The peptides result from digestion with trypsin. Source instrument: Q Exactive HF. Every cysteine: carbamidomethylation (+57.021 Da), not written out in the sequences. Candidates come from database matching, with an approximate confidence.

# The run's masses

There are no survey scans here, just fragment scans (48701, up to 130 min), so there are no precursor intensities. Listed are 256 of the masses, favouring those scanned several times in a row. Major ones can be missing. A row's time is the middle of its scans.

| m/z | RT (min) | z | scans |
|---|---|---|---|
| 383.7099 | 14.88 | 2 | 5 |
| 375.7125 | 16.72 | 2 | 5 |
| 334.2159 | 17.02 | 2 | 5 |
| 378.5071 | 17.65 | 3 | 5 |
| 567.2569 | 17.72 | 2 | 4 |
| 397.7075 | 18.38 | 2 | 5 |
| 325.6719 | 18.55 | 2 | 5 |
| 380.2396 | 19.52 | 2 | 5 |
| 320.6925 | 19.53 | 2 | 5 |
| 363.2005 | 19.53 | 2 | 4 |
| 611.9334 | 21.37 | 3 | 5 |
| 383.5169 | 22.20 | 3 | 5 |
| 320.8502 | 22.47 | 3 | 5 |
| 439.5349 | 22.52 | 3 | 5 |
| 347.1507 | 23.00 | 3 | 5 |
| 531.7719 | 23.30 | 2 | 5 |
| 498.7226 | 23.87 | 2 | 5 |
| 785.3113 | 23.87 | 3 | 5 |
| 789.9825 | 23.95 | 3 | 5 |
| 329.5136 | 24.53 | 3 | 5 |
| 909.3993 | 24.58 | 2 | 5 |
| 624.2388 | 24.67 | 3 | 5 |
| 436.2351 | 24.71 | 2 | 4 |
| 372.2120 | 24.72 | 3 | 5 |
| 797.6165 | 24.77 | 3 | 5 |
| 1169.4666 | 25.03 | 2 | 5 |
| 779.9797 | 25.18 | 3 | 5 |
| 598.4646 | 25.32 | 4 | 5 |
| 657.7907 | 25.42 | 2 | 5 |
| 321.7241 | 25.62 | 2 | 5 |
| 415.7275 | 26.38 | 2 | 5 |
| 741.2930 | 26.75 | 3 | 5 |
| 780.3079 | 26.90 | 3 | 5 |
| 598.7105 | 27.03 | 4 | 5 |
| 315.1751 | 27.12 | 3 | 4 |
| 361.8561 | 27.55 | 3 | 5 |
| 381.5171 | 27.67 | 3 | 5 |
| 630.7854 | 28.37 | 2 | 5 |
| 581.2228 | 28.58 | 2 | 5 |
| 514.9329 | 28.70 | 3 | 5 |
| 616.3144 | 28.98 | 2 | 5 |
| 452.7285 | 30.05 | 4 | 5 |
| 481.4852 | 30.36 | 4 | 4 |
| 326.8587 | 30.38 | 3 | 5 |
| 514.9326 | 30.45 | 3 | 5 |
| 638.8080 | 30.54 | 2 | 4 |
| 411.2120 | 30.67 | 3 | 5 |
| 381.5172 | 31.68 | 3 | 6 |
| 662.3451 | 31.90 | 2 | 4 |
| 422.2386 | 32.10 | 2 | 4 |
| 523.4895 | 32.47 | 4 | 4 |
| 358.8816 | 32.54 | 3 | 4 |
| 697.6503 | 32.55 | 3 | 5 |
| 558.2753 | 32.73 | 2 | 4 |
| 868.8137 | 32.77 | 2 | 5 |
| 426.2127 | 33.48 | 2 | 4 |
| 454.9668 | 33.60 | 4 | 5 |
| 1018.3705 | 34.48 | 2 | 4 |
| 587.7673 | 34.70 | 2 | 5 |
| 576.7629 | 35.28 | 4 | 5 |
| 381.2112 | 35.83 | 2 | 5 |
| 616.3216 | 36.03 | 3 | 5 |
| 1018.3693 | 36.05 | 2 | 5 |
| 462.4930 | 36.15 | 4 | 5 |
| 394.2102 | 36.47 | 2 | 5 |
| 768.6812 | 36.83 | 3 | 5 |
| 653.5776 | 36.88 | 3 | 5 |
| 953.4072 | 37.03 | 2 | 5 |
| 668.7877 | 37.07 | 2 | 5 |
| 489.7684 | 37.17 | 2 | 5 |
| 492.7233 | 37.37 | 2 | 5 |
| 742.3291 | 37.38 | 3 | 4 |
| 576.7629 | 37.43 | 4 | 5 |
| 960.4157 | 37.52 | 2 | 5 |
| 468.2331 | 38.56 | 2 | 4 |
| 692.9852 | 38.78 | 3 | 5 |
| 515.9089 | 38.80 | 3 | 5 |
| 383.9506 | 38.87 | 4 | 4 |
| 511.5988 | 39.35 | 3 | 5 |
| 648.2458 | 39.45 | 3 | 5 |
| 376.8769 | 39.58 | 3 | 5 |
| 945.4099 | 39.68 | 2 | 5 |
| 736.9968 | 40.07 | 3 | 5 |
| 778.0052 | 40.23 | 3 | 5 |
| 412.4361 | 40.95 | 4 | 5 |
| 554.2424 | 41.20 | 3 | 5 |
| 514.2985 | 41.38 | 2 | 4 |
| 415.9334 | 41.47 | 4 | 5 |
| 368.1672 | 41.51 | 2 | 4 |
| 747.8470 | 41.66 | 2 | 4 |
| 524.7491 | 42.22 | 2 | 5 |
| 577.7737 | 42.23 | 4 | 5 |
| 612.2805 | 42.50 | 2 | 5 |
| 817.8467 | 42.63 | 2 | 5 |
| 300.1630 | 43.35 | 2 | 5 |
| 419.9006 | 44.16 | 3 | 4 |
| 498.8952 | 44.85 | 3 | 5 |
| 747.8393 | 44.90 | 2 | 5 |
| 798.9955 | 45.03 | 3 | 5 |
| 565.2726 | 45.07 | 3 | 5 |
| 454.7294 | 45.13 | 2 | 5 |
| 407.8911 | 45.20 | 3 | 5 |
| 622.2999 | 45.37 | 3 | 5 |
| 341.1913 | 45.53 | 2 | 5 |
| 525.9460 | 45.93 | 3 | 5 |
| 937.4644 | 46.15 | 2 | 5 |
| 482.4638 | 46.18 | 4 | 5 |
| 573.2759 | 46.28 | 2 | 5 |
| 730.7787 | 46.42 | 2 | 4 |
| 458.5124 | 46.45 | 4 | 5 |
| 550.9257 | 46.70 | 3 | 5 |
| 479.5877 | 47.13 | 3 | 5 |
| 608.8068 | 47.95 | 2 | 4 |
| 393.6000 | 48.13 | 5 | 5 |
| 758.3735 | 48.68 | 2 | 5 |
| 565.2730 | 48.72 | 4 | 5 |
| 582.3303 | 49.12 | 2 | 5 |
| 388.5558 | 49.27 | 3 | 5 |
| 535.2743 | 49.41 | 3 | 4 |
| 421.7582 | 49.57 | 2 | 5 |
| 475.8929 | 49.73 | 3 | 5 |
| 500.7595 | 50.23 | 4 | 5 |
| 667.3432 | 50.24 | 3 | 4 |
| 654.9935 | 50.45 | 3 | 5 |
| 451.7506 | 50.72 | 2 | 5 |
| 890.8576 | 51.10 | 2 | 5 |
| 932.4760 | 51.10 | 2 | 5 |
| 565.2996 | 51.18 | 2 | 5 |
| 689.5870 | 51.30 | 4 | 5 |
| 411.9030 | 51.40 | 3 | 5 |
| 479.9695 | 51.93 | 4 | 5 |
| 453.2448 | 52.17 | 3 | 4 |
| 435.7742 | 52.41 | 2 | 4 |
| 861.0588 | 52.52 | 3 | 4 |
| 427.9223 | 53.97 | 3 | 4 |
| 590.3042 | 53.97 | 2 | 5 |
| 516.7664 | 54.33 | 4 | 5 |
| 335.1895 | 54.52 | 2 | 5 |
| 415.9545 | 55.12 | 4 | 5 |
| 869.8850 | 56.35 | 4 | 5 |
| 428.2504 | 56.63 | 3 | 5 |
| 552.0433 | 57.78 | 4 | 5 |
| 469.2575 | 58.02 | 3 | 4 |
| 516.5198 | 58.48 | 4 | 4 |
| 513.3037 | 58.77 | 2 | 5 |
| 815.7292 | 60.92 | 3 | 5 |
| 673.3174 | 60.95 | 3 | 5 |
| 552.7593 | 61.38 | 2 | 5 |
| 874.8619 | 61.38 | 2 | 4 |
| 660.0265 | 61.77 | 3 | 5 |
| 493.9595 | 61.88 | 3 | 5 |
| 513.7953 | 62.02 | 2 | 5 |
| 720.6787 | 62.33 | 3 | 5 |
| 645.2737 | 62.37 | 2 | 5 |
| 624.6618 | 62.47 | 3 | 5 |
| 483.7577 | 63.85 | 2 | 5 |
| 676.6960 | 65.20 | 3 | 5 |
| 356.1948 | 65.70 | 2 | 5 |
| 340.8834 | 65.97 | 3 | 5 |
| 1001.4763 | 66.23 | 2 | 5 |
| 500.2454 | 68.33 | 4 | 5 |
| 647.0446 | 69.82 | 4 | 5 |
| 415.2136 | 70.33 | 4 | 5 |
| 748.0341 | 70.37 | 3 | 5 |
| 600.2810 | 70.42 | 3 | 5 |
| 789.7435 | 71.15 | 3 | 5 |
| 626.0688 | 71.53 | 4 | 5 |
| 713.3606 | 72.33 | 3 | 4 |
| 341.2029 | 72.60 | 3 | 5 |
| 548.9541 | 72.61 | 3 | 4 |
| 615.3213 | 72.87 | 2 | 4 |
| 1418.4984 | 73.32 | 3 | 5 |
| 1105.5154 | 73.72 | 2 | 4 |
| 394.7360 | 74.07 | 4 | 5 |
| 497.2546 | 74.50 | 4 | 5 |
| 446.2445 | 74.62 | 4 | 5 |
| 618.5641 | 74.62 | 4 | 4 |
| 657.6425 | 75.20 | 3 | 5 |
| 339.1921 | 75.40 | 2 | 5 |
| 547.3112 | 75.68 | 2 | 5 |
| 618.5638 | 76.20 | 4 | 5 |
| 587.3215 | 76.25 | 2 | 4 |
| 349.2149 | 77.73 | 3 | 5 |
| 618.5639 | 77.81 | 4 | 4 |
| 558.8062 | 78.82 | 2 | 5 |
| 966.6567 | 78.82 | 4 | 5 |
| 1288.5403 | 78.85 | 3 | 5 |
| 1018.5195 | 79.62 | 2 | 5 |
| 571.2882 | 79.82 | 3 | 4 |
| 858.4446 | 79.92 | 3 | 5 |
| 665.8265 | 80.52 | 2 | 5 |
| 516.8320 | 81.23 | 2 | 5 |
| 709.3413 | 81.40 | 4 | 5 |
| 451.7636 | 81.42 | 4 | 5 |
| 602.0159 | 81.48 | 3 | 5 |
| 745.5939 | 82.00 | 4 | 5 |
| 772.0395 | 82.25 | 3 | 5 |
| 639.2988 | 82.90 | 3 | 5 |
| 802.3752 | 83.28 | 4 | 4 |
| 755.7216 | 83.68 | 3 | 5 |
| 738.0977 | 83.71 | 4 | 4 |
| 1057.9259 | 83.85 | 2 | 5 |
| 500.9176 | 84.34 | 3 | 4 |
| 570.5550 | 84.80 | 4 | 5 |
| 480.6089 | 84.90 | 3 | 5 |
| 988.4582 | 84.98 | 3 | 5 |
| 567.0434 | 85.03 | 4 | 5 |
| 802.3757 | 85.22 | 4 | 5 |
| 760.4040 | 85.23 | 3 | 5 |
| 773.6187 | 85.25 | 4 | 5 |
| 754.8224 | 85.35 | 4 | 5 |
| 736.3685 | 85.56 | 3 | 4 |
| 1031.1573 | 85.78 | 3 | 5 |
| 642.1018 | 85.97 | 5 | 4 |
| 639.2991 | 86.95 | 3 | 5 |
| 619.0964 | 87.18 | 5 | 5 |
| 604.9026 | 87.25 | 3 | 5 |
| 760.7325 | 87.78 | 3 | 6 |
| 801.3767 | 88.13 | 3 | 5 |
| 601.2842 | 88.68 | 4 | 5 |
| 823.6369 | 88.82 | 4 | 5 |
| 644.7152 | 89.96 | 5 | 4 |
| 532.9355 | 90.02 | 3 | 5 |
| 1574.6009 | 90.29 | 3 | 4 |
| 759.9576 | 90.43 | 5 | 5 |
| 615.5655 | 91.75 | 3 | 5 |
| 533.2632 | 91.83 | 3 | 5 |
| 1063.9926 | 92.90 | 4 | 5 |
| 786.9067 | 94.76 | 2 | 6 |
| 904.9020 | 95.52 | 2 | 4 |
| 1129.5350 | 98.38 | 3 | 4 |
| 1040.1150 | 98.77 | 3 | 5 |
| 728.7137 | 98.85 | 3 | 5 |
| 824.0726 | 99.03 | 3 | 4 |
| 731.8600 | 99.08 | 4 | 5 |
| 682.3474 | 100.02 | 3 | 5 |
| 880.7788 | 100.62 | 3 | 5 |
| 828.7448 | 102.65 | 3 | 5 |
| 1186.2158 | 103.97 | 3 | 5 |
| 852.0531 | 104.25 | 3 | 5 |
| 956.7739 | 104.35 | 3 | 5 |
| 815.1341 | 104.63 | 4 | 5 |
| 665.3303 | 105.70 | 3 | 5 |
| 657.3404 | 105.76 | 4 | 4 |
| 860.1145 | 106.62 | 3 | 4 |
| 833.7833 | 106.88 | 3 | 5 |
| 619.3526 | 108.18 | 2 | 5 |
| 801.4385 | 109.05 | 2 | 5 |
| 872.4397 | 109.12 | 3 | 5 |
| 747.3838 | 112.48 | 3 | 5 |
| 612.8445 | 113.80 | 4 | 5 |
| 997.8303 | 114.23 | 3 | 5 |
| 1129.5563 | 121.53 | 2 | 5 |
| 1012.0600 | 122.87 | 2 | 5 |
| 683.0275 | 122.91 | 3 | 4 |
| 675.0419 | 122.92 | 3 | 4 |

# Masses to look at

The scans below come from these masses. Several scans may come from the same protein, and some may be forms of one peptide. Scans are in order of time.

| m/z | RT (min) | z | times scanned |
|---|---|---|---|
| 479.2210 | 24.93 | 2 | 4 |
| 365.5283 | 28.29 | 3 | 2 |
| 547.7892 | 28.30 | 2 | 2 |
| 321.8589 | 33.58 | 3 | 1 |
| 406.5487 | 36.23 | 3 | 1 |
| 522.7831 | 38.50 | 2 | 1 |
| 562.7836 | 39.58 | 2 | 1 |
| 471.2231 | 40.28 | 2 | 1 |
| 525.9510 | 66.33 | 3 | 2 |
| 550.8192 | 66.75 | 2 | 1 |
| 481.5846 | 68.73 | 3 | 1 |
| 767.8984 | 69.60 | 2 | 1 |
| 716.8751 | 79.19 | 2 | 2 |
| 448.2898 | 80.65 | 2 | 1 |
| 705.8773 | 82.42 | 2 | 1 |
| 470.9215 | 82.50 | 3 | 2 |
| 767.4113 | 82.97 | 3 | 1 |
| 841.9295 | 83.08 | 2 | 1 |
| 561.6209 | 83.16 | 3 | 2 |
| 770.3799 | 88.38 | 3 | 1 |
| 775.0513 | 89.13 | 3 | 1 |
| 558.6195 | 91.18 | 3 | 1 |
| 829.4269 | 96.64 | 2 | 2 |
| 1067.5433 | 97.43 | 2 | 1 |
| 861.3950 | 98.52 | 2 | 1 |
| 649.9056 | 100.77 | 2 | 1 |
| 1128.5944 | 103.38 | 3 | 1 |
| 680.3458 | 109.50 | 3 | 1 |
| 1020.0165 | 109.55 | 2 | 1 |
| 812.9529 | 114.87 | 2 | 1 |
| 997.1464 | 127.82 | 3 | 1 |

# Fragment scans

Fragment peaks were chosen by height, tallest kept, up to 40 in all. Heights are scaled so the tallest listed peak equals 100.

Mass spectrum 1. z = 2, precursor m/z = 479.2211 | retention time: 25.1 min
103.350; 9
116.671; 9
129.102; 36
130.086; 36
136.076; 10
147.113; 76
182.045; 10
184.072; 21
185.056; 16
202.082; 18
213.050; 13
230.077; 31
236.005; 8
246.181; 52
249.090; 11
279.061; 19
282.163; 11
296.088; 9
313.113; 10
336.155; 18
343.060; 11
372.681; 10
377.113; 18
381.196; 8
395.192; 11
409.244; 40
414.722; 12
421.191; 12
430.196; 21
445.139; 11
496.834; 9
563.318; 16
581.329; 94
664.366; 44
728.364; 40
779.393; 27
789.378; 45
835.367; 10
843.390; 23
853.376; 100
Annotated peaks: 147.113 y1 +K, 246.181 y2 +V, 409.244 y3 +Y, 581.329 y5 +TA, 728.364 y6 +M(+15.99), 843.390 y7 +D, 230.077 b2 +ND, 377.113 b3 +M(+15.99), 129.102 y1-H2O, 130.086 y1-NH3, 563.318 y5-H2O, 282.163 y5-H2O^2+, 664.366 y6-CH4SO, 779.393 y7-CH4SO, 213.050 b2-NH3, 313.113 b3-CH4SO, 202.082 a2, 249.090 int(M(+15.99)T), 336.155 int(TAY), 136.076 imm Y
Best candidate: NDM(+15.99)TAYVK
P(correct): 99%

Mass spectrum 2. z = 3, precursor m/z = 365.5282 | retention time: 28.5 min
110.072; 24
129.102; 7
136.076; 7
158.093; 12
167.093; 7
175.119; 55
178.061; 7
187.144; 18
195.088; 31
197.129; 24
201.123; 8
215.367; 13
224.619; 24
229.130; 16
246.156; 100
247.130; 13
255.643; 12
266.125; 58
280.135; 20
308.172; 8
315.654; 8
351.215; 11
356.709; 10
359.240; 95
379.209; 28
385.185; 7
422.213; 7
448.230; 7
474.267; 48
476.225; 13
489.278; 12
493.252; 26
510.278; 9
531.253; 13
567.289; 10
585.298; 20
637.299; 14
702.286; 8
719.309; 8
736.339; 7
Annotated peaks: 175.119 y1 +R, 246.156 y2 +A, 359.240 y3 +L, 474.267 y4 +D, 266.125 b3 +AGH, 379.209 b4 +I, 493.252 b5 +N, 247.130 b5^2+, 736.339 b7 +QD, 158.093 y1-NH3, 229.130 y2-NH3, 585.298 y5-NH3, 476.225 b5-NH3, 719.309 b7-NH3, 351.215 a4, 167.093 int(GH-CO), 195.088 int(GH), 308.172 int(GHI), 422.213 int(GHIN), 110.072 imm H
Best candidate: AGHINQDLAR
P(correct): 99%

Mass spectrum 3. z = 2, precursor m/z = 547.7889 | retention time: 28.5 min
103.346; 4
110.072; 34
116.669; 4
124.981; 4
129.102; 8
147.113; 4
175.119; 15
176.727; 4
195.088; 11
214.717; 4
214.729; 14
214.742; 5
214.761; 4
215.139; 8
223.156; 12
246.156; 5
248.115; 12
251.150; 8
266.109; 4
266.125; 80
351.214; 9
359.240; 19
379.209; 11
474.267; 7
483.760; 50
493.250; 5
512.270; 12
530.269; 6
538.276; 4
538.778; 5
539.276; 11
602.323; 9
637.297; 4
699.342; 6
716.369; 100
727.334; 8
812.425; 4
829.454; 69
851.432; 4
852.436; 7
The same neutral mass as scan 2, at another charge and at about the same time. Recurring here: that scan's b3, b4, b5, y1, y2, y3 and y4.
Annotated peaks: 175.119 y1 +R, 246.156 y2 +A, 359.240 y3 +L, 474.267 y4 +D, 602.323 y5 +Q, 716.369 y6 +N, 829.454 y7 +I, 483.760 y8^2+ +H, 512.270 y9^2+ +G, 266.125 b3 +AGH, 379.209 b4 +I, 493.250 b5 +N, 699.342 y6-NH3, 812.425 y7-NH3, 248.115 b3-H2O, 351.214 a4, 538.778 precursor-H2O^2+, 539.276 precursor-NH3^2+, 195.088 int(GH), 223.156 int(HI-CO), 251.150 int(HI), 110.072 imm H
Best candidate: AGHINQDLAR
P(correct): 99%

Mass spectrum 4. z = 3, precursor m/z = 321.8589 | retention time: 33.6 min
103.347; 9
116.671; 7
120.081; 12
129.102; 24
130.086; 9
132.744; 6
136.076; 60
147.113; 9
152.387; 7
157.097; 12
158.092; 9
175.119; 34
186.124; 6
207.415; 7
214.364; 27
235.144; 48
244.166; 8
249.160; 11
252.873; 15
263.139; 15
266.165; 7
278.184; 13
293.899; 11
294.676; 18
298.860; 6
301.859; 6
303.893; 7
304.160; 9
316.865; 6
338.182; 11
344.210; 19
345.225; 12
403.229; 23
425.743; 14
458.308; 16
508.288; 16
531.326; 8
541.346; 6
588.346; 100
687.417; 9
Annotated peaks: 175.119 y1 +R, 304.160 y2 +E, 403.229 y3 +V, 531.326 y4 +K, 266.165 y4^2+, 588.346 y5 +G, 294.676 y5^2+, 687.417 y6 +V, 344.210 y6^2+, 425.743 y7^2+ +Y, 158.092 y1-NH3, 249.160 a2, 129.102 int(VG-CO), 157.097 int(VG), 186.124 int(GK), 235.144 int(YV-CO), 263.139 int(YV), 136.076 imm Y
Best candidate: IYVGKVER
P(correct): 99%

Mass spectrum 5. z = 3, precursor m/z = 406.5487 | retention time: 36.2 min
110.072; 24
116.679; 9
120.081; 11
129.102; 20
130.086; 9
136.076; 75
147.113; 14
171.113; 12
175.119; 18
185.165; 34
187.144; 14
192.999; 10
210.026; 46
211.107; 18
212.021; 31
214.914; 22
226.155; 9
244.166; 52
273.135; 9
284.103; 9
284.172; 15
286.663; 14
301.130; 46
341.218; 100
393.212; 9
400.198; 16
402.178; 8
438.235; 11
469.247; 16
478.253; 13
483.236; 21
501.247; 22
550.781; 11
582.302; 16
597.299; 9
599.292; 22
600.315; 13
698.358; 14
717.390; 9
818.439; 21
Annotated peaks: 147.113 y1 +K, 244.166 y2 +P, 341.218 y3 +P, 171.113 y3^2+, 717.390 y6 +VYN, 818.439 y7 +T, 478.253 y8^2+ +H, 400.198 b3 +VYH, 501.247 b4 +T, 600.315 b5 +V, 129.102 y1-H2O, 130.086 y1-NH3, 226.155 y2-H2O, 438.235 y4-NH3, 469.247 y8-H2O^2+, 550.781 y9-H2O^2+, 483.236 b4-H2O, 582.302 b5-H2O, 273.135 int(YH-CO), 301.130 int(YH), 402.178 int(YHT), 110.072 imm H, 136.076 imm Y
Best candidate: VYHTVYNPPK
P(correct): 99%

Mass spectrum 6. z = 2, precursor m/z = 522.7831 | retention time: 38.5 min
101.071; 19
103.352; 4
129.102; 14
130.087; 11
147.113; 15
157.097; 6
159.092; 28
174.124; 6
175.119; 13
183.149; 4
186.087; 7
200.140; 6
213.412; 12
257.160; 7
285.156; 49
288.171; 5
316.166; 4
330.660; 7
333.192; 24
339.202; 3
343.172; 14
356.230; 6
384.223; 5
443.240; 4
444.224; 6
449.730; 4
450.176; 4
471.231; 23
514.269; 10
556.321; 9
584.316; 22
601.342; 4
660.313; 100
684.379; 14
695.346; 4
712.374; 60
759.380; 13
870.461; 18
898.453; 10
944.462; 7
Annotated peaks: 147.113 y1 +K, 333.192 y2 +W, 343.172 b3 +RAD, 471.231 b4 +Q, 584.316 b5 +I, 712.374 b6 +Q, 898.453 b7 +W, 449.730 b7^2+, 129.102 y1-H2O, 130.087 y1-NH3, 316.166 y2-NH3, 443.240 y3-H2O, 444.224 y3-NH3, 556.321 y4-H2O, 695.346 b6-NH3, 684.379 a6, 870.461 a7, 514.269 precursor-NH3^2+, 101.071 imm Q, 159.092 imm W
Best candidate: RADQIQWK
P(correct): 99%

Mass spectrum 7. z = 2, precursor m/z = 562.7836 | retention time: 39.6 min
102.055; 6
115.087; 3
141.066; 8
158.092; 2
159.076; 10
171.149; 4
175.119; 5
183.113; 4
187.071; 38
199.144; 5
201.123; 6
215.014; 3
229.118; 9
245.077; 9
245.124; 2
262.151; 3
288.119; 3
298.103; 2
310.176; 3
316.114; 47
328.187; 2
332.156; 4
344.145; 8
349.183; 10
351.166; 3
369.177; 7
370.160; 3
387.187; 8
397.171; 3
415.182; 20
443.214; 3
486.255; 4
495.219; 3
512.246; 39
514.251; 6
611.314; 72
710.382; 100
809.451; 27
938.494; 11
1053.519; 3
Annotated peaks: 175.119 y1 +R, 262.151 y2 +S, 349.183 y3 +S, 512.246 y4 +Y, 611.314 y5 +V, 710.382 y6 +V, 809.451 y7 +V, 938.494 y8 +E, 1053.519 y9 +D, 187.071 b2 +AD, 316.114 b3 +E, 415.182 b4 +V, 514.251 b5 +V, 158.092 y1-NH3, 245.124 y2-NH3, 332.156 y3-NH3, 495.219 y4-NH3, 298.103 b3-H2O, 397.171 b4-H2O, 159.076 a2, 288.119 a3, 387.187 a4, 486.255 a5, 171.149 int(VV-CO), 199.144 int(VV), 201.123 int(EV-CO), 229.118 int(EV), 245.077 int(DE), 310.176 int(EVV-H2O), 328.187 int(EVV), 344.145 int(DEV), 443.214 int(DEVV), 102.055 imm E
Best candidate: ADEVVVYSSR
P(correct): 99%

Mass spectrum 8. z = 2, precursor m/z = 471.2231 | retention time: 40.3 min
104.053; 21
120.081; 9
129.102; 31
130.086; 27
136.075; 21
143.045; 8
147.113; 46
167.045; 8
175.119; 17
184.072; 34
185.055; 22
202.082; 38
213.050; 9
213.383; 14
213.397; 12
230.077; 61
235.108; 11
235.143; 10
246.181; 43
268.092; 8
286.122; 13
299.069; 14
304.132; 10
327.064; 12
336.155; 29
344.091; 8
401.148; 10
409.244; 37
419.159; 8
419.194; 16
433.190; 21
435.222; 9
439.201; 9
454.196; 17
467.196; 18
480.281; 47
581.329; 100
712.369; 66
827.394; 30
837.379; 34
Relative to scan 1, this peptide measures about 16.00 Da lighter. Shared peaks include that scan's b2, y1, y2, y3 and y5. Shifted by that mass: that scan's y6 to 712.369, y7 to 827.394.
Annotated peaks: 147.113 y1 +K, 246.181 y2 +V, 409.244 y3 +Y, 480.281 y4 +A, 581.329 y5 +T, 712.369 y6 +M, 827.394 y7 +D, 230.077 b2 +ND, 129.102 y1-H2O, 130.086 y1-NH3, 213.050 b2-NH3, 344.091 b3-NH3, 202.082 a2, 235.108 int(AY), 286.122 int(MTA-H2O), 304.132 int(MTA), 336.155 int(TAY), 419.159 int(DMTA), 435.222 int(TAYV), 467.196 int(MTAY), 104.053 imm M, 136.075 imm Y
Best candidate: NDMTAYVK
P(correct): 99%

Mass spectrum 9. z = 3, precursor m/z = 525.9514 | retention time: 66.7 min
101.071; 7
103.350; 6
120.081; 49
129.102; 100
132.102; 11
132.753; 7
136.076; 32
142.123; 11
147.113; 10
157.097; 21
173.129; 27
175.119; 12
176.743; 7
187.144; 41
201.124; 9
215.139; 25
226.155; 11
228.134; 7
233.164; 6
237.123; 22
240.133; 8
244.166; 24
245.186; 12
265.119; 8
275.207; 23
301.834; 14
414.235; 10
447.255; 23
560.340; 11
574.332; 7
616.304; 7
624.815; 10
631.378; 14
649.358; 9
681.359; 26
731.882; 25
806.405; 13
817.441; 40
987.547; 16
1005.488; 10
Annotated peaks: nothing assigned
Best candidate: unassigned

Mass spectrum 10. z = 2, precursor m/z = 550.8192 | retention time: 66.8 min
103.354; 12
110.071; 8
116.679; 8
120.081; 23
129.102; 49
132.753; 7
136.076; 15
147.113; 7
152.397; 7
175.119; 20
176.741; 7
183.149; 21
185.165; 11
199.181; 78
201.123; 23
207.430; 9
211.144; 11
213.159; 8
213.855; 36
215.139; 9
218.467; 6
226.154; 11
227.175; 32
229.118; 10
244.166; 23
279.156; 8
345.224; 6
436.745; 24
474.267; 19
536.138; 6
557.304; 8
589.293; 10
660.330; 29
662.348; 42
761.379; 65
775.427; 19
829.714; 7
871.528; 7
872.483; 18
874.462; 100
Annotated peaks: 175.119 y1 +R, 345.224 y3 +GL, 474.267 y4 +E, 589.293 y5 +D, 660.330 y6 +A, 761.379 y7 +T, 874.462 y8 +I, 227.175 b2 +LI, 199.181 a2, 215.139 int(IT)
Best candidate: LIITADEGLR
P(correct): 99%

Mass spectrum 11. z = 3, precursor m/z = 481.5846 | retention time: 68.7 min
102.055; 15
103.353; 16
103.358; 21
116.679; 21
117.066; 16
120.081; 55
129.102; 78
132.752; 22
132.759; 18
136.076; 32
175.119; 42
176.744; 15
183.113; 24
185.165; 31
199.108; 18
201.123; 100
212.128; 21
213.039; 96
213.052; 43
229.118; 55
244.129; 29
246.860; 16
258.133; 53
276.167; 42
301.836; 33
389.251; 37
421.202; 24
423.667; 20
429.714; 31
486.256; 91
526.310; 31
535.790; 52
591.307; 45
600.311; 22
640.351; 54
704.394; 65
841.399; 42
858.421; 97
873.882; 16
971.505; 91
Annotated peaks: 175.119 y1 +R, 276.167 y2 +T, 389.251 y3 +I, 526.310 y4 +H, 640.351 y5 +N, 858.421 y6 +W(+31.99), 429.714 y6^2+, 971.505 y7 +I, 486.256 y7^2+, 535.790 y8^2+ +V, 600.311 y9^2+ +E, 244.129 b3 +SGV, 841.399 y6-NH3, 421.202 y6-NH3^2+, 591.307 y9-H2O^2+, 117.066 a2, 201.123 int(VE-CO), 229.118 int(VE), 102.055 imm E
Best candidate: SGVEVIW(+31.99)NHITR
P(correct): 90%

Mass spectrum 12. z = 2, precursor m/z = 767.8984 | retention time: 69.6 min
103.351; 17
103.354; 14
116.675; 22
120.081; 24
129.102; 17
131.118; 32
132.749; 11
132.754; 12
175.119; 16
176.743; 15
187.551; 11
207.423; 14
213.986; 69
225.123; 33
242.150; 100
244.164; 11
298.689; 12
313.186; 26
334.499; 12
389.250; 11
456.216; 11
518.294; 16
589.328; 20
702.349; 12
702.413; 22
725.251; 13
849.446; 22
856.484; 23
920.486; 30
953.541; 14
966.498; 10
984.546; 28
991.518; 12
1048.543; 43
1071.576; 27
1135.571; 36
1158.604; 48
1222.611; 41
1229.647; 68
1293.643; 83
Annotated peaks: 175.119 y1 +R, 389.250 y3 +LT, 518.294 y4 +E, 589.328 y5 +A, 702.413 y6 +I, 849.446 y7 +M(+15.99), 920.486 y8 +A, 991.518 y9 +A, 1048.543 y10 +G, 1135.571 y11 +S, 1222.611 y12 +S, 1293.643 y13 +A, 242.150 b2 +LQ, 313.186 b3 +A, 856.484 y8-CH4SO, 984.546 y10-CH4SO, 1071.576 y11-CH4SO, 1158.604 y12-CH4SO, 1229.647 y13-CH4SO, 702.349 y14-H2O^2+, 225.123 b2-NH3
Best candidate: LQASSGAAM(+15.99)IAELTR
P(correct): 99%

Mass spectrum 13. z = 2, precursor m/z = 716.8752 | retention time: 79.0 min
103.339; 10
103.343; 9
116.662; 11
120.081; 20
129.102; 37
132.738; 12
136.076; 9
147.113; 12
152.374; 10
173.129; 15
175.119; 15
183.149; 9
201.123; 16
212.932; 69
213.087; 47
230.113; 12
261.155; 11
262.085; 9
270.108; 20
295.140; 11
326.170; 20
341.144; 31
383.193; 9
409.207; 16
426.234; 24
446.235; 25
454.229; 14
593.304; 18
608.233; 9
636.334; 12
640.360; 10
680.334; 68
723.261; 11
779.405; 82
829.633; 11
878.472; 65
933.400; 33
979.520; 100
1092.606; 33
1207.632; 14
Annotated peaks: 147.113 y1 +K, 261.155 y2 +N, 446.235 y5 +GGA, 593.304 y6 +F, 680.334 y7 +S, 779.405 y8 +V, 878.472 y9 +V, 979.520 y10 +T, 1092.606 y11 +L, 1207.632 y12 +D, 341.144 b4, 454.229 b5 +L, 129.102 y1-H2O, 636.334 b7-H2O, 426.234 a5, 173.129 int(TV-CO), 201.123 int(TV), 213.087 int(PD), 270.108 int(GPD), 326.170 int(PDL), 383.193 int(GPDL), 120.081 imm F
Best candidate: AGPDLTVVSFGGANK
P(correct): 99%

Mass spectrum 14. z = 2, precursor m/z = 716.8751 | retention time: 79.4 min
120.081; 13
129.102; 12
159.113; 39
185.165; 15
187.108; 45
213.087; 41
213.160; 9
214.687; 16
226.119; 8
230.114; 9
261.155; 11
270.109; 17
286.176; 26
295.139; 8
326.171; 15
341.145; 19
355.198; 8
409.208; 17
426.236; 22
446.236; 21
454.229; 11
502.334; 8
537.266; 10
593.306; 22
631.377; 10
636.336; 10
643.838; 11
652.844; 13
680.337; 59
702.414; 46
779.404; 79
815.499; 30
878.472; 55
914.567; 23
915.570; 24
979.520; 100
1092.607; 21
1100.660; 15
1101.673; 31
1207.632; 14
The same precursor as scan 13 and at about the same time. Shared peaks include scan 13's y5, y6, y7, y8, y9, y10, y11 and y12.
Annotated peaks: 261.155 y2 +NK, 446.236 y5 +GGA, 593.306 y6 +F, 680.337 y7 +S, 779.404 y8 +V, 878.472 y9 +V, 979.520 y10 +T, 1092.607 y11 +L, 1207.632 y12 +D, 652.844 y13^2+ +P, 226.119 b3 +AGP, 341.145 b4 +D, 454.229 b5 +L, 129.102 y1-H2O, 643.838 y13-H2O^2+, 537.266 b6-H2O, 636.336 b7-H2O, 426.236 a5, 159.113 int(VS-CO), 187.108 int(VS), 213.087 int(PD), 270.109 int(GPD), 286.176 int(VVS), 326.171 int(PDL), 120.081 imm F
Best candidate: AGPDLTVVSFGGANK
P(correct): 99%

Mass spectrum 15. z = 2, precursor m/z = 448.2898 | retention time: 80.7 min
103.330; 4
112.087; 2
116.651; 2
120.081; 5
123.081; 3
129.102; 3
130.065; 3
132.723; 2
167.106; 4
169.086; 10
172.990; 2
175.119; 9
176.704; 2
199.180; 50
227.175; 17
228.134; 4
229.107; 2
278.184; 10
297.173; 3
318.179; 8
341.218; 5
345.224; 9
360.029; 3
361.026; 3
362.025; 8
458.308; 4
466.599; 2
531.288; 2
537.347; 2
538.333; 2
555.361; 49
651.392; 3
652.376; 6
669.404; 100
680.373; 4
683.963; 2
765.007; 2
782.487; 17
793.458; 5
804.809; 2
Annotated peaks: 175.119 y1 +R, 345.224 y3 +GI, 458.308 y4 +L, 555.361 y5 +P, 278.184 y5^2+, 669.404 y6 +N, 782.487 y7 +I, 227.175 b2 +II, 341.218 b3 +N, 538.333 y5-NH3, 652.376 y6-NH3, 199.180 a2, 228.134 int(IN), 112.087 imm R-NH3
Best candidate: IINPLGIR
P(correct): 99%

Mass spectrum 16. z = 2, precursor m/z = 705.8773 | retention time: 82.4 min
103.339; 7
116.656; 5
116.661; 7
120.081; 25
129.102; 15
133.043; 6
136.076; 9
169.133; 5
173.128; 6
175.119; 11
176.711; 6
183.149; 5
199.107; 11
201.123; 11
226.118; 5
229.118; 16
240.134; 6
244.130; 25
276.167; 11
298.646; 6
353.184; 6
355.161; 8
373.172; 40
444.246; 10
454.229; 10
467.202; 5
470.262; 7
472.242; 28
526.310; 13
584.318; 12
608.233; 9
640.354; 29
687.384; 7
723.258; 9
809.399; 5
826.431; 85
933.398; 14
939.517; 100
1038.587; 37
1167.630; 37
Against scan 11, this peptide measures about 31.99 Da lighter. Shared peaks include scan 11's b3, y1, y2, y4 and y5. Moved by the same mass, divided by the ion's charge: scan 11's y6 to 826.431, y7 to 939.517, y7^2+ to 470.262, y9^2+ to 584.318.
Annotated peaks: 175.119 y1 +R, 276.167 y2 +T, 526.310 y4 +HI, 640.354 y5 +N, 826.431 y6 +W, 939.517 y7 +I, 470.262 y7^2+, 1038.587 y8 +V, 1167.630 y9 +E, 584.318 y9^2+, 244.130 b3 +SGV, 373.172 b4 +E, 472.242 b5 +V, 809.399 y6-NH3, 226.118 b3-H2O, 355.161 b4-H2O, 454.229 b5-H2O, 444.246 a5, 201.123 int(VE-CO), 229.118 int(VE)
Best candidate: SGVEVIWNHITR
P(correct): 99%

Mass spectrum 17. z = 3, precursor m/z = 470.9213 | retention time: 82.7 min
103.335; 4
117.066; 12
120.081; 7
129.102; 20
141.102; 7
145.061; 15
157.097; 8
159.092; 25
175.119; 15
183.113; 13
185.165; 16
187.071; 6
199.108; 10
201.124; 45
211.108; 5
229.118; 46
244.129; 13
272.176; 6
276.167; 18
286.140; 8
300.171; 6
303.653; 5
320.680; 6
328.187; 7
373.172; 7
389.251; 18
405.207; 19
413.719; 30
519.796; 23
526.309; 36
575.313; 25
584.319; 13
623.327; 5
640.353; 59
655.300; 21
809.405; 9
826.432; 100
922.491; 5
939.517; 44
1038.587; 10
The same neutral mass as scan 16, in a different charge state and at about the same time. Recurring here: scan 16's y1, y2, y4, y5, y6, y7, y8 and y9^2+.
Annotated peaks: 175.119 y1 +R, 276.167 y2 +T, 389.251 y3 +I, 526.309 y4 +H, 640.353 y5 +N, 320.680 y5^2+, 826.432 y6 +W, 413.719 y6^2+, 939.517 y7 +I, 1038.587 y8 +V, 519.796 y8^2+, 584.319 y9^2+ +E, 145.061 b2 +SG, 244.129 b3 +V, 373.172 b4 +E, 623.327 y5-NH3, 809.405 y6-NH3, 405.207 y6-NH3^2+, 922.491 y7-NH3, 575.313 y9-H2O^2+, 117.066 a2, 129.102 int(GV-CO), 157.097 int(GV), 201.124 int(VE-CO), 211.108 int(VE-H2O), 229.118 int(VE), 272.176 int(IW-CO), 286.140 int(GVE), 300.171 int(IW), 328.187 int(VEV), 159.092 imm W
Best candidate: SGVEVIWNHITR
P(correct): 99%

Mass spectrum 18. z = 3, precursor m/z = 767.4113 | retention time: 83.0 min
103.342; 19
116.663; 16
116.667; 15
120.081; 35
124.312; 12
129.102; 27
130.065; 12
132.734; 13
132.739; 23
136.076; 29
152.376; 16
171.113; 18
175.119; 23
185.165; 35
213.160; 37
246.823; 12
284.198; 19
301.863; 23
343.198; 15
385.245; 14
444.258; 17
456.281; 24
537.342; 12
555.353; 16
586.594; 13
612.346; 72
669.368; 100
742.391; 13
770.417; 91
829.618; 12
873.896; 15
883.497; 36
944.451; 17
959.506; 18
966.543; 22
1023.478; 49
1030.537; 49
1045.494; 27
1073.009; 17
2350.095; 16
Annotated peaks: 175.119 y1 +R, 444.258 y4 +PAT, 612.346 y6 +PA, 669.368 y7 +G, 770.417 y8 +T, 883.497 y9 +L, 1030.537 y10 +M(+15.99), 213.160 b2 +IV, 284.198 b3 +A, 385.245 b4 +T, 456.281 b5 +A, 555.353 b6 +V, 959.506 b10, 966.543 y10-CH4SO, 537.342 b6-H2O, 185.165 a2, 171.113 int(VA), 343.198 int(VATA)
Best candidate: IVATAVTSTDPTIM(+15.99)LTGPAPATR
P(correct): 99%

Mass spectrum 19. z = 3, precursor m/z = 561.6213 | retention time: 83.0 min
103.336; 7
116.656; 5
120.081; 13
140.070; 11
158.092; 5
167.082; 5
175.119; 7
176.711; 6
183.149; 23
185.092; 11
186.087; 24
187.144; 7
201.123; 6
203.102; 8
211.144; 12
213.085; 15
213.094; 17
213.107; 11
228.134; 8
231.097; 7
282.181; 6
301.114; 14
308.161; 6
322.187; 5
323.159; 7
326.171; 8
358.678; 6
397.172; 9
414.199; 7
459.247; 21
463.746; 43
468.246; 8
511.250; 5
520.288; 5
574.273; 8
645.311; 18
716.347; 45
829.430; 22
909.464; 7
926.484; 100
Annotated peaks: 175.119 y1 +R, 322.187 y2 +F, 459.247 y3 +H, 574.273 y4 +D, 645.311 y5 +A, 323.159 y5^2+, 716.347 y6 +A, 358.678 y6^2+, 829.430 y7 +L, 926.484 y8 +P, 463.746 y8^2+, 520.288 y9^2+ +I, 231.097 b2 +ET, 158.092 y1-NH3, 909.464 y8-NH3, 213.085 b2-H2O, 326.171 b3-H2O, 511.250 b5-H2O, 203.102 a2, 183.149 int(IP-CO), 186.087 int(NA), 211.144 int(IP), 228.134 int(LN), 282.181 int(PLA), 301.114 int(NAD), 414.199 int(LNAD), 468.246 int(PLAAD), 120.081 imm F
Best candidate: ETLNADIPLAADHFR
P(correct): 99%

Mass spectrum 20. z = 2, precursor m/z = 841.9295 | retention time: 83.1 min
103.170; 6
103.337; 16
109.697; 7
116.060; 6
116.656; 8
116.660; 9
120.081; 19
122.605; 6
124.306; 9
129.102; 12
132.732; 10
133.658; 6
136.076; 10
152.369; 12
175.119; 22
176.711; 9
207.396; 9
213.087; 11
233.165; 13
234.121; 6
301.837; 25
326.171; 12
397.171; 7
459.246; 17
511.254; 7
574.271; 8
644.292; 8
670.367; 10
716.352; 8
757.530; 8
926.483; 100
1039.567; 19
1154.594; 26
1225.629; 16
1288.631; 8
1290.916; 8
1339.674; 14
Same neutral mass as scan 19, in a different charge state and at about the same time. Recurring here: that scan's y1, y3, y4, y6 and y8.
Annotated peaks: 175.119 y1 +R, 459.246 y3 +HF, 574.271 y4 +D, 716.352 y6 +AA, 926.483 y8 +PL, 1039.567 y9 +I, 1154.594 y10 +D, 1225.629 y11 +A, 1339.674 y12 +N, 644.292 b6, 213.087 b2-H2O, 326.171 b3-H2O, 511.254 b5-H2O, 120.081 imm F
Best candidate: ETLNADIPLAADHFR
P(correct): 99%

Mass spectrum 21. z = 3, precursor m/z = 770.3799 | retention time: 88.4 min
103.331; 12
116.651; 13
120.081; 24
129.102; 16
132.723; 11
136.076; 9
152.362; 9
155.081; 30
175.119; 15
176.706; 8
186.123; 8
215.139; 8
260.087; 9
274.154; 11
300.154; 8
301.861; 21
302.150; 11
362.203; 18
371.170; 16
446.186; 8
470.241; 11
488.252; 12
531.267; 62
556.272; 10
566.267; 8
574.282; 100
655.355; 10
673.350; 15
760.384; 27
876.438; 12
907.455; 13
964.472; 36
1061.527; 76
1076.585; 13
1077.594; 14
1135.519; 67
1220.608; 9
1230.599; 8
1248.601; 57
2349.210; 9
Annotated peaks: 362.203 y4, 574.282 y6 +PD, 673.350 y7 +V, 760.384 y8 +S, 907.455 y9 +F, 964.472 y10 +G, 1061.527 y11 +P, 531.267 y11^2+, 186.123 b2 +KG, 876.438 b8, 1135.519 b11 +SDG, 1248.601 b12 +L, 129.102 y1-H2O, 556.272 y6-H2O, 1230.599 b12-H2O, 1220.608 a12, 155.081 int(PG), 260.087 int(SDG), 302.150 int(PGF), 488.252 int(PGFSV), 120.081 imm F
Best candidate: KGFVQCGVSDGLPGFSVPDASGK
P(correct): 90%

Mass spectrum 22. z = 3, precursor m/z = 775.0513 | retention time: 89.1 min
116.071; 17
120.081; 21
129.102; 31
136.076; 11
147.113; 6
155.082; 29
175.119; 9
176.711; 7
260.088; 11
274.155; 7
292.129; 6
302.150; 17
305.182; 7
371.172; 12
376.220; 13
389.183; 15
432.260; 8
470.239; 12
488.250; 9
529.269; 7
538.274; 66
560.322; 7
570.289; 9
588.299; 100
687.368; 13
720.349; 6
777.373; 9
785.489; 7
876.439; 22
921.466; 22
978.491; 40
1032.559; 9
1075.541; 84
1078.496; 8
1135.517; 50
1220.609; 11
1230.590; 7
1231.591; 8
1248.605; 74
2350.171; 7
Annotated peaks: nothing assigned
Best candidate: no confident match

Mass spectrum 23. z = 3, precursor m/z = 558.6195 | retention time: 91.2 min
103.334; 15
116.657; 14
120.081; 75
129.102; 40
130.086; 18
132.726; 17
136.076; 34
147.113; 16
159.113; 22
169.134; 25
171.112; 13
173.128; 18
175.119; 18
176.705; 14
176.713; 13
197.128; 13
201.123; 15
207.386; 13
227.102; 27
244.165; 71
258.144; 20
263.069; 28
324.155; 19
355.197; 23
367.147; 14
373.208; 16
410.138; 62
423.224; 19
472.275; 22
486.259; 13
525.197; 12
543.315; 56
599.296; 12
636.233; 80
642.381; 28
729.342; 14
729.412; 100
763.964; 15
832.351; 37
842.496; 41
Annotated peaks: 147.113 y1 +K, 244.165 y2 +P, 373.208 y3 +E, 472.275 y4 +V, 543.315 y5 +A, 642.381 y6 +V, 729.412 y7 +S, 842.496 y8 +I, 263.069 b2 +M(+15.99)D, 410.138 b3 +F, 636.233 b5 +PE, 832.351 b7 +PV, 129.102 y1-H2O, 130.086 y1-NH3, 355.197 y3-H2O, 169.134 int(PV-CO), 171.112 int(VA), 173.128 int(IS-CO), 197.128 int(PV), 201.123 int(IS), 227.102 int(PE), 258.144 int(SVA), 324.155 int(PEP), 423.224 int(PEPV), 120.081 imm F
Best candidate: M(+15.99)DFPEPVISVAVEPK
P(correct): 99%

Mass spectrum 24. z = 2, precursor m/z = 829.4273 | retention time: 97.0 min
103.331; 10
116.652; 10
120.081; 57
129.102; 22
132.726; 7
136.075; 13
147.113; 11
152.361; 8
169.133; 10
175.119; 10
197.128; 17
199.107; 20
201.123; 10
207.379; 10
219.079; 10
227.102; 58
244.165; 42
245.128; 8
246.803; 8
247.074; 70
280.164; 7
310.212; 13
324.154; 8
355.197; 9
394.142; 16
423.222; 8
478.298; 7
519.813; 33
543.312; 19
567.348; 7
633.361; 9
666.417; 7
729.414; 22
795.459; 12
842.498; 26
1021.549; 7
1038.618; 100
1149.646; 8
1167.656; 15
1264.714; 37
Against scan 23, this peptide measures about 16.00 Da lighter. The peaks in common include scan 23's y1, y2, y5, y7 and y8. Moved by the same mass: scan 23's b2 to 247.074, b3 to 394.142.
Annotated peaks: 147.113 y1 +K, 244.165 y2 +P, 543.312 y5 +AVE, 729.414 y7 +SV, 842.498 y8 +I, 1038.618 y10 +PV, 519.813 y10^2+, 1167.656 y11 +E, 1264.714 y12 +P, 247.074 b2 +MD, 394.142 b3 +F, 129.102 y1-H2O, 355.197 y3-H2O, 1149.646 y11-H2O, 219.079 a2, 169.133 int(PV-CO), 197.128 int(PV), 199.107 int(PE-CO), 201.123 int(IS), 227.102 int(PE), 245.128 int(FP), 310.212 int(PVI), 324.154 int(PEP), 423.222 int(PEPV), 567.348 int(PVISVA), 120.081 imm F
Best candidate: MDFPEPVISVAVEPK
P(correct): 99%

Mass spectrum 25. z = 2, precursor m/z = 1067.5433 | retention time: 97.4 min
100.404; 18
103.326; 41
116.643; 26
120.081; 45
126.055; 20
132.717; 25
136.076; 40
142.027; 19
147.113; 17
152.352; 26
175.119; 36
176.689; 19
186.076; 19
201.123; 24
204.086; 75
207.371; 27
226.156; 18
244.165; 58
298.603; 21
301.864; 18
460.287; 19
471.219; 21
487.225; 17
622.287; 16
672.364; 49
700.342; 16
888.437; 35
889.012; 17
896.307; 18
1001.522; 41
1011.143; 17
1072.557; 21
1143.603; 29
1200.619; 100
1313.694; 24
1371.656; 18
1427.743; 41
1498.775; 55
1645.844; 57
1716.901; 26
Annotated peaks: 175.119 y1 +R, 460.287 y4 +TAL, 672.364 y6 +PD, 888.437 y8 +SE, 1001.522 y9 +L, 1072.557 y10 +A, 1143.603 y11 +A, 1200.619 y12 +G, 1313.694 y13 +L, 1427.743 y14 +N, 1498.775 y15 +A, 1645.844 y16 +F, 1716.901 y17 +A, 471.219 b5-H2O, 201.123 int(LS), 120.081 imm F
Best candidate: STQTAFANLGAALSEPDTALR
P(correct): 99%

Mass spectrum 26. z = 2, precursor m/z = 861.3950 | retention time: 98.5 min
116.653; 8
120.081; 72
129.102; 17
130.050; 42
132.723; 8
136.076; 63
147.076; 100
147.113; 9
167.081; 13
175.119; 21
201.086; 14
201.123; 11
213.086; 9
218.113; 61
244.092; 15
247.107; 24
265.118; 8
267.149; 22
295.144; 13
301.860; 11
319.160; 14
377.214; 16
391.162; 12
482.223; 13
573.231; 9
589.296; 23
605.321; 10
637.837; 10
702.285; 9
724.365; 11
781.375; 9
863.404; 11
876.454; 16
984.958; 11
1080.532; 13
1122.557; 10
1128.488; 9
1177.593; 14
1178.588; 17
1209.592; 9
Annotated peaks: 147.076 y1 +Q, 218.113 y2 +A, 319.160 y3 +T, 482.223 y4 +Y, 295.144 b2 +FF, 130.050 y1-NH3, 201.086 y2-NH3, 267.149 a2, 244.092 int(DQ), 247.107 int(YT-H2O), 265.118 int(YT), 391.162 int(FDQ), 120.081 imm F, 136.076 imm Y
Best candidate: FFNDGGVFDQIYTAQ
P(correct): 90%

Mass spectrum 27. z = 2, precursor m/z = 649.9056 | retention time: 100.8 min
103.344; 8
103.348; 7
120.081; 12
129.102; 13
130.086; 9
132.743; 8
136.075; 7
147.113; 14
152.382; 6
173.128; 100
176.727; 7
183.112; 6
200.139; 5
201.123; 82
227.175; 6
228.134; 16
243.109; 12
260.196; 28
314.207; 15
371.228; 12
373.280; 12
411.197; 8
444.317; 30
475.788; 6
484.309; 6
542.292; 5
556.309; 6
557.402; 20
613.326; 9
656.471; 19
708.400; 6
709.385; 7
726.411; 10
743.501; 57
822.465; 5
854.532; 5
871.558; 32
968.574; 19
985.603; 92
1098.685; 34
Annotated peaks: 147.113 y1 +K, 260.196 y2 +L, 373.280 y3 +I, 444.317 y4 +A, 557.402 y5 +I, 656.471 y6 +V, 743.501 y7 +S, 871.558 y8 +Q, 985.603 y9 +N, 1098.685 y10 +I, 201.123 b2 +SL, 314.207 b3 +I, 556.309 b5 +NQ, 129.102 y1-H2O, 130.086 y1-NH3, 854.532 y8-NH3, 968.574 y9-NH3, 183.112 b2-H2O, 173.128 a2, 200.139 int(IN-CO), 227.175 int(LI), 228.134 int(IN), 243.109 int(NQ), 371.228 int(SVIA)
Best candidate: SLINQSVIAILK
P(correct): 99%

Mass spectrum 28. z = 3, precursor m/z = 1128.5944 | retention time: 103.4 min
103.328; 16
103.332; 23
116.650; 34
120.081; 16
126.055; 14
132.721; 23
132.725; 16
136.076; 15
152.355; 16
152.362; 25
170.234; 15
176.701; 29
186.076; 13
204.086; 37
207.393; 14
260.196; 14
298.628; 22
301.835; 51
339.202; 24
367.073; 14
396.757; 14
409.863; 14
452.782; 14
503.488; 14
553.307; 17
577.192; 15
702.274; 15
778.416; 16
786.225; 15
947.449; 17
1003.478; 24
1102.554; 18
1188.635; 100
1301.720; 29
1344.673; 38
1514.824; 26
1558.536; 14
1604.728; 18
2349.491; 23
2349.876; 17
Annotated peaks: 778.416 y7, 1188.635 y11, 1301.720 y12 +L, 1514.824 y15 +GGV, 1003.478 b10, 1102.554 b11 +V, 1344.673 b13 +LE, 339.202 int(PIQ), 136.076 imm Y
Best candidate: AAVSDKTCAVVLEPIQGEGGVLPAELAYLQGAR selected as M+1
P(correct): 60%

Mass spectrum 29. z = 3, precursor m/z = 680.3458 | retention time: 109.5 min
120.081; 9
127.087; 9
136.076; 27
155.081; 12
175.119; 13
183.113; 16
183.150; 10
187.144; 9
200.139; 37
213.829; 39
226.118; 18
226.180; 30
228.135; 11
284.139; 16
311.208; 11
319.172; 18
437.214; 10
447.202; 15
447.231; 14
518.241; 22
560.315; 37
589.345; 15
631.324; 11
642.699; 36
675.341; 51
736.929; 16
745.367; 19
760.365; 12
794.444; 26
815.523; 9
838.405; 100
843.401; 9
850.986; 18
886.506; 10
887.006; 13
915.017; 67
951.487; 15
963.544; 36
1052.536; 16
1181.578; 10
Annotated peaks: 175.119 y1 +R, 319.172 y3 +SG, 447.231 y4 +Q, 560.315 y5 +L, 675.341 y6 +D, 838.405 y7 +Y, 951.487 y8 +L, 1052.536 y9 +T, 1181.578 y10 +E, 228.135 b2 +QV, 745.367 b6, 200.139 a2, 284.139 int(PW), 447.202 int(PWY), 518.241 int(PWYA), 631.324 int(PWYAL), 760.365 int(PWYALE), 136.076 imm Y
Best candidate: QVPWYALETLYDLQSGR
P(correct): 99%

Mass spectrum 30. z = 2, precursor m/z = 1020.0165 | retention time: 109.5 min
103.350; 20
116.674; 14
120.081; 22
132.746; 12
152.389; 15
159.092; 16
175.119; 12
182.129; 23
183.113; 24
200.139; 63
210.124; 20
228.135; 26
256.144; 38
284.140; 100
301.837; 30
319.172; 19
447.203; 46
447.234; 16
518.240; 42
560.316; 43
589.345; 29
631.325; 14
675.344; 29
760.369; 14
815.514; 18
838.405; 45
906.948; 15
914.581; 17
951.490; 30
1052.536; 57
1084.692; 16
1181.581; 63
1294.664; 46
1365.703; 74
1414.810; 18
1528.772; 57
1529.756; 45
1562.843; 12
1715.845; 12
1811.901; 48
Same neutral mass as scan 29, at another charge and at about the same time. Shared peaks include that scan's y3, y4, y5, y6, y7, y8, y9 and y10.
Annotated peaks: 175.119 y1 +R, 319.172 y3 +SG, 447.234 y4 +Q, 560.316 y5 +L, 675.344 y6 +D, 838.405 y7 +Y, 951.490 y8 +L, 1052.536 y9 +T, 1181.581 y10 +E, 1294.664 y11 +L, 1365.703 y12 +A, 1528.772 y13 +Y, 1811.901 y15 +PW, 228.135 b2 +QV, 210.124 b2-H2O, 200.139 a2, 256.144 int(PW-CO), 284.140 int(PW), 447.203 int(PWY), 518.240 int(PWYA), 631.325 int(PWYAL), 760.369 int(PWYALE), 159.092 imm W
Best candidate: QVPWYALETLYDLQSGR
P(correct): 99%

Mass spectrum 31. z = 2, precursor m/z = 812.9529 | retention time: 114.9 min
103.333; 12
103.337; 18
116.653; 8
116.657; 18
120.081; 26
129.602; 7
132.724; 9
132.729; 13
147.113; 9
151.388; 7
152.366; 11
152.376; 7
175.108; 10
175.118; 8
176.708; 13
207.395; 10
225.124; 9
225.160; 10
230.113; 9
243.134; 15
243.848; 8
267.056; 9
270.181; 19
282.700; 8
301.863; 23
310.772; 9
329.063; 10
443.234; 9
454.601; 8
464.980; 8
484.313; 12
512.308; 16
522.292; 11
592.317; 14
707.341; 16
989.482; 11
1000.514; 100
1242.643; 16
Annotated peaks: 147.113 y1 +K, 522.292 y4 +LDF, 1000.514 y8, 1242.643 y10 +EI, 270.181 b3 +LGV, 512.308 b5 +IE, 484.313 a5, 592.317 int(PAFYL), 707.341 int(PAFYLD), 120.081 imm F
Best candidate: LGVIEIPAFYLDFK
P(correct): 90%

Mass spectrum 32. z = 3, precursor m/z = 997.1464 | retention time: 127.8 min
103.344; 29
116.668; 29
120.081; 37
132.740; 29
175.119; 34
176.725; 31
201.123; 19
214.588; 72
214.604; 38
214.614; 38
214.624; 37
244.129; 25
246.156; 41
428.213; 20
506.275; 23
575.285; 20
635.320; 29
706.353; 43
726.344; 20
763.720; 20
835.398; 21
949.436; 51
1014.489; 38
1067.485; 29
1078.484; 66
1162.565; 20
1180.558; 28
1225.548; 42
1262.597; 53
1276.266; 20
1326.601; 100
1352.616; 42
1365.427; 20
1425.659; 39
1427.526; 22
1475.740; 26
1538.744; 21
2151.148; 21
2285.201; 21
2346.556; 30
Annotated peaks: 175.119 y1 +R, 246.156 y2 +A, 506.275 y4 +M(+15.99)I, 635.320 y5 +E, 706.353 y6 +A, 835.398 y7 +E, 949.436 y8 +N, 1078.484 y9 +E, 1225.548 y10 +F, 1326.601 y11 +T, 1425.659 y12 +V, 1538.744 y13 +L, 244.129 b3 +AAT, 1067.485 b10, 1180.558 b11 +I, 1352.616 b13 +GD, 1014.489 y9-CH4SO, 1262.597 y11-CH4SO, 428.213 b5-H2O, 575.285 b6-H2O, 1162.565 b11-H2O, 201.123 int(VT), 120.081 imm F
Best candidate: AATTTFMTNQIGDVLVTFENEAEM(+15.99)IAR
P(correct): 99%

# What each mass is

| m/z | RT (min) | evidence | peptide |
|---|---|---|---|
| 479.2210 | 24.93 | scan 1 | NDM(+15.99)TAYVK |
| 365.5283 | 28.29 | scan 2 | AGHINQDLAR |
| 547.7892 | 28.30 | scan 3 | AGHINQDLAR |
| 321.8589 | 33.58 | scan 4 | IYVGKVER |
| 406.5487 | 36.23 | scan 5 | VYHTVYNPPK |
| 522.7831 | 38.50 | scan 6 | RADQIQWK |
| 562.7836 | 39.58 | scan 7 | ADEVVVYSSR |
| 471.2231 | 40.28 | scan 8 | NDMTAYVK |
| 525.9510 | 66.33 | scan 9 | unknown |
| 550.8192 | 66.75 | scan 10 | LIITADEGLR |
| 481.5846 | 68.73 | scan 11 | SGVEVIW(+31.99)NHITR |
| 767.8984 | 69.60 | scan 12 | LQASSGAAM(+15.99)IAELTR |
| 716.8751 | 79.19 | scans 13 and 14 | AGPDLTVVSFGGANK |
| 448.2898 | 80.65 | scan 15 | IINPLGIR |
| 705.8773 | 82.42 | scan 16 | SGVEVIWNHITR |
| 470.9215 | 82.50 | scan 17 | SGVEVIWNHITR |
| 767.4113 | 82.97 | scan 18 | IVATAVTSTDPTIM(+15.99)LTGPAPATR |
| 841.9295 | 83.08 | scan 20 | ETLNADIPLAADHFR |
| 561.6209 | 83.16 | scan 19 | ETLNADIPLAADHFR |
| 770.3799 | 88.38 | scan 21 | KGFVQCGVSDGLPGFSVPDASGK |
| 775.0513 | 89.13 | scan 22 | unknown |
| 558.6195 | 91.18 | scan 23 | M(+15.99)DFPEPVISVAVEPK |
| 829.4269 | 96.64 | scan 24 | MDFPEPVISVAVEPK |
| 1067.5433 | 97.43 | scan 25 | STQTAFANLGAALSEPDTALR |
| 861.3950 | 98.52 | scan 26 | FFNDGGVFDQIYTAQ |
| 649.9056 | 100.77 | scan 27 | SLINQSVIAILK |
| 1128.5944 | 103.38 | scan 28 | AAVSDKTCAVVLEPIQGEGGVLPAELAYLQGAR selected as M+1 (uncertain) |
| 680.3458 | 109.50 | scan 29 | QVPWYALETLYDLQSGR |
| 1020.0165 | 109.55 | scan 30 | QVPWYALETLYDLQSGR |
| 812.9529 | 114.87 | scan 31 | LGVIEIPAFYLDFK |
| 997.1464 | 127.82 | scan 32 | AATTTFMTNQIGDVLVTFENEAEM(+15.99)IAR |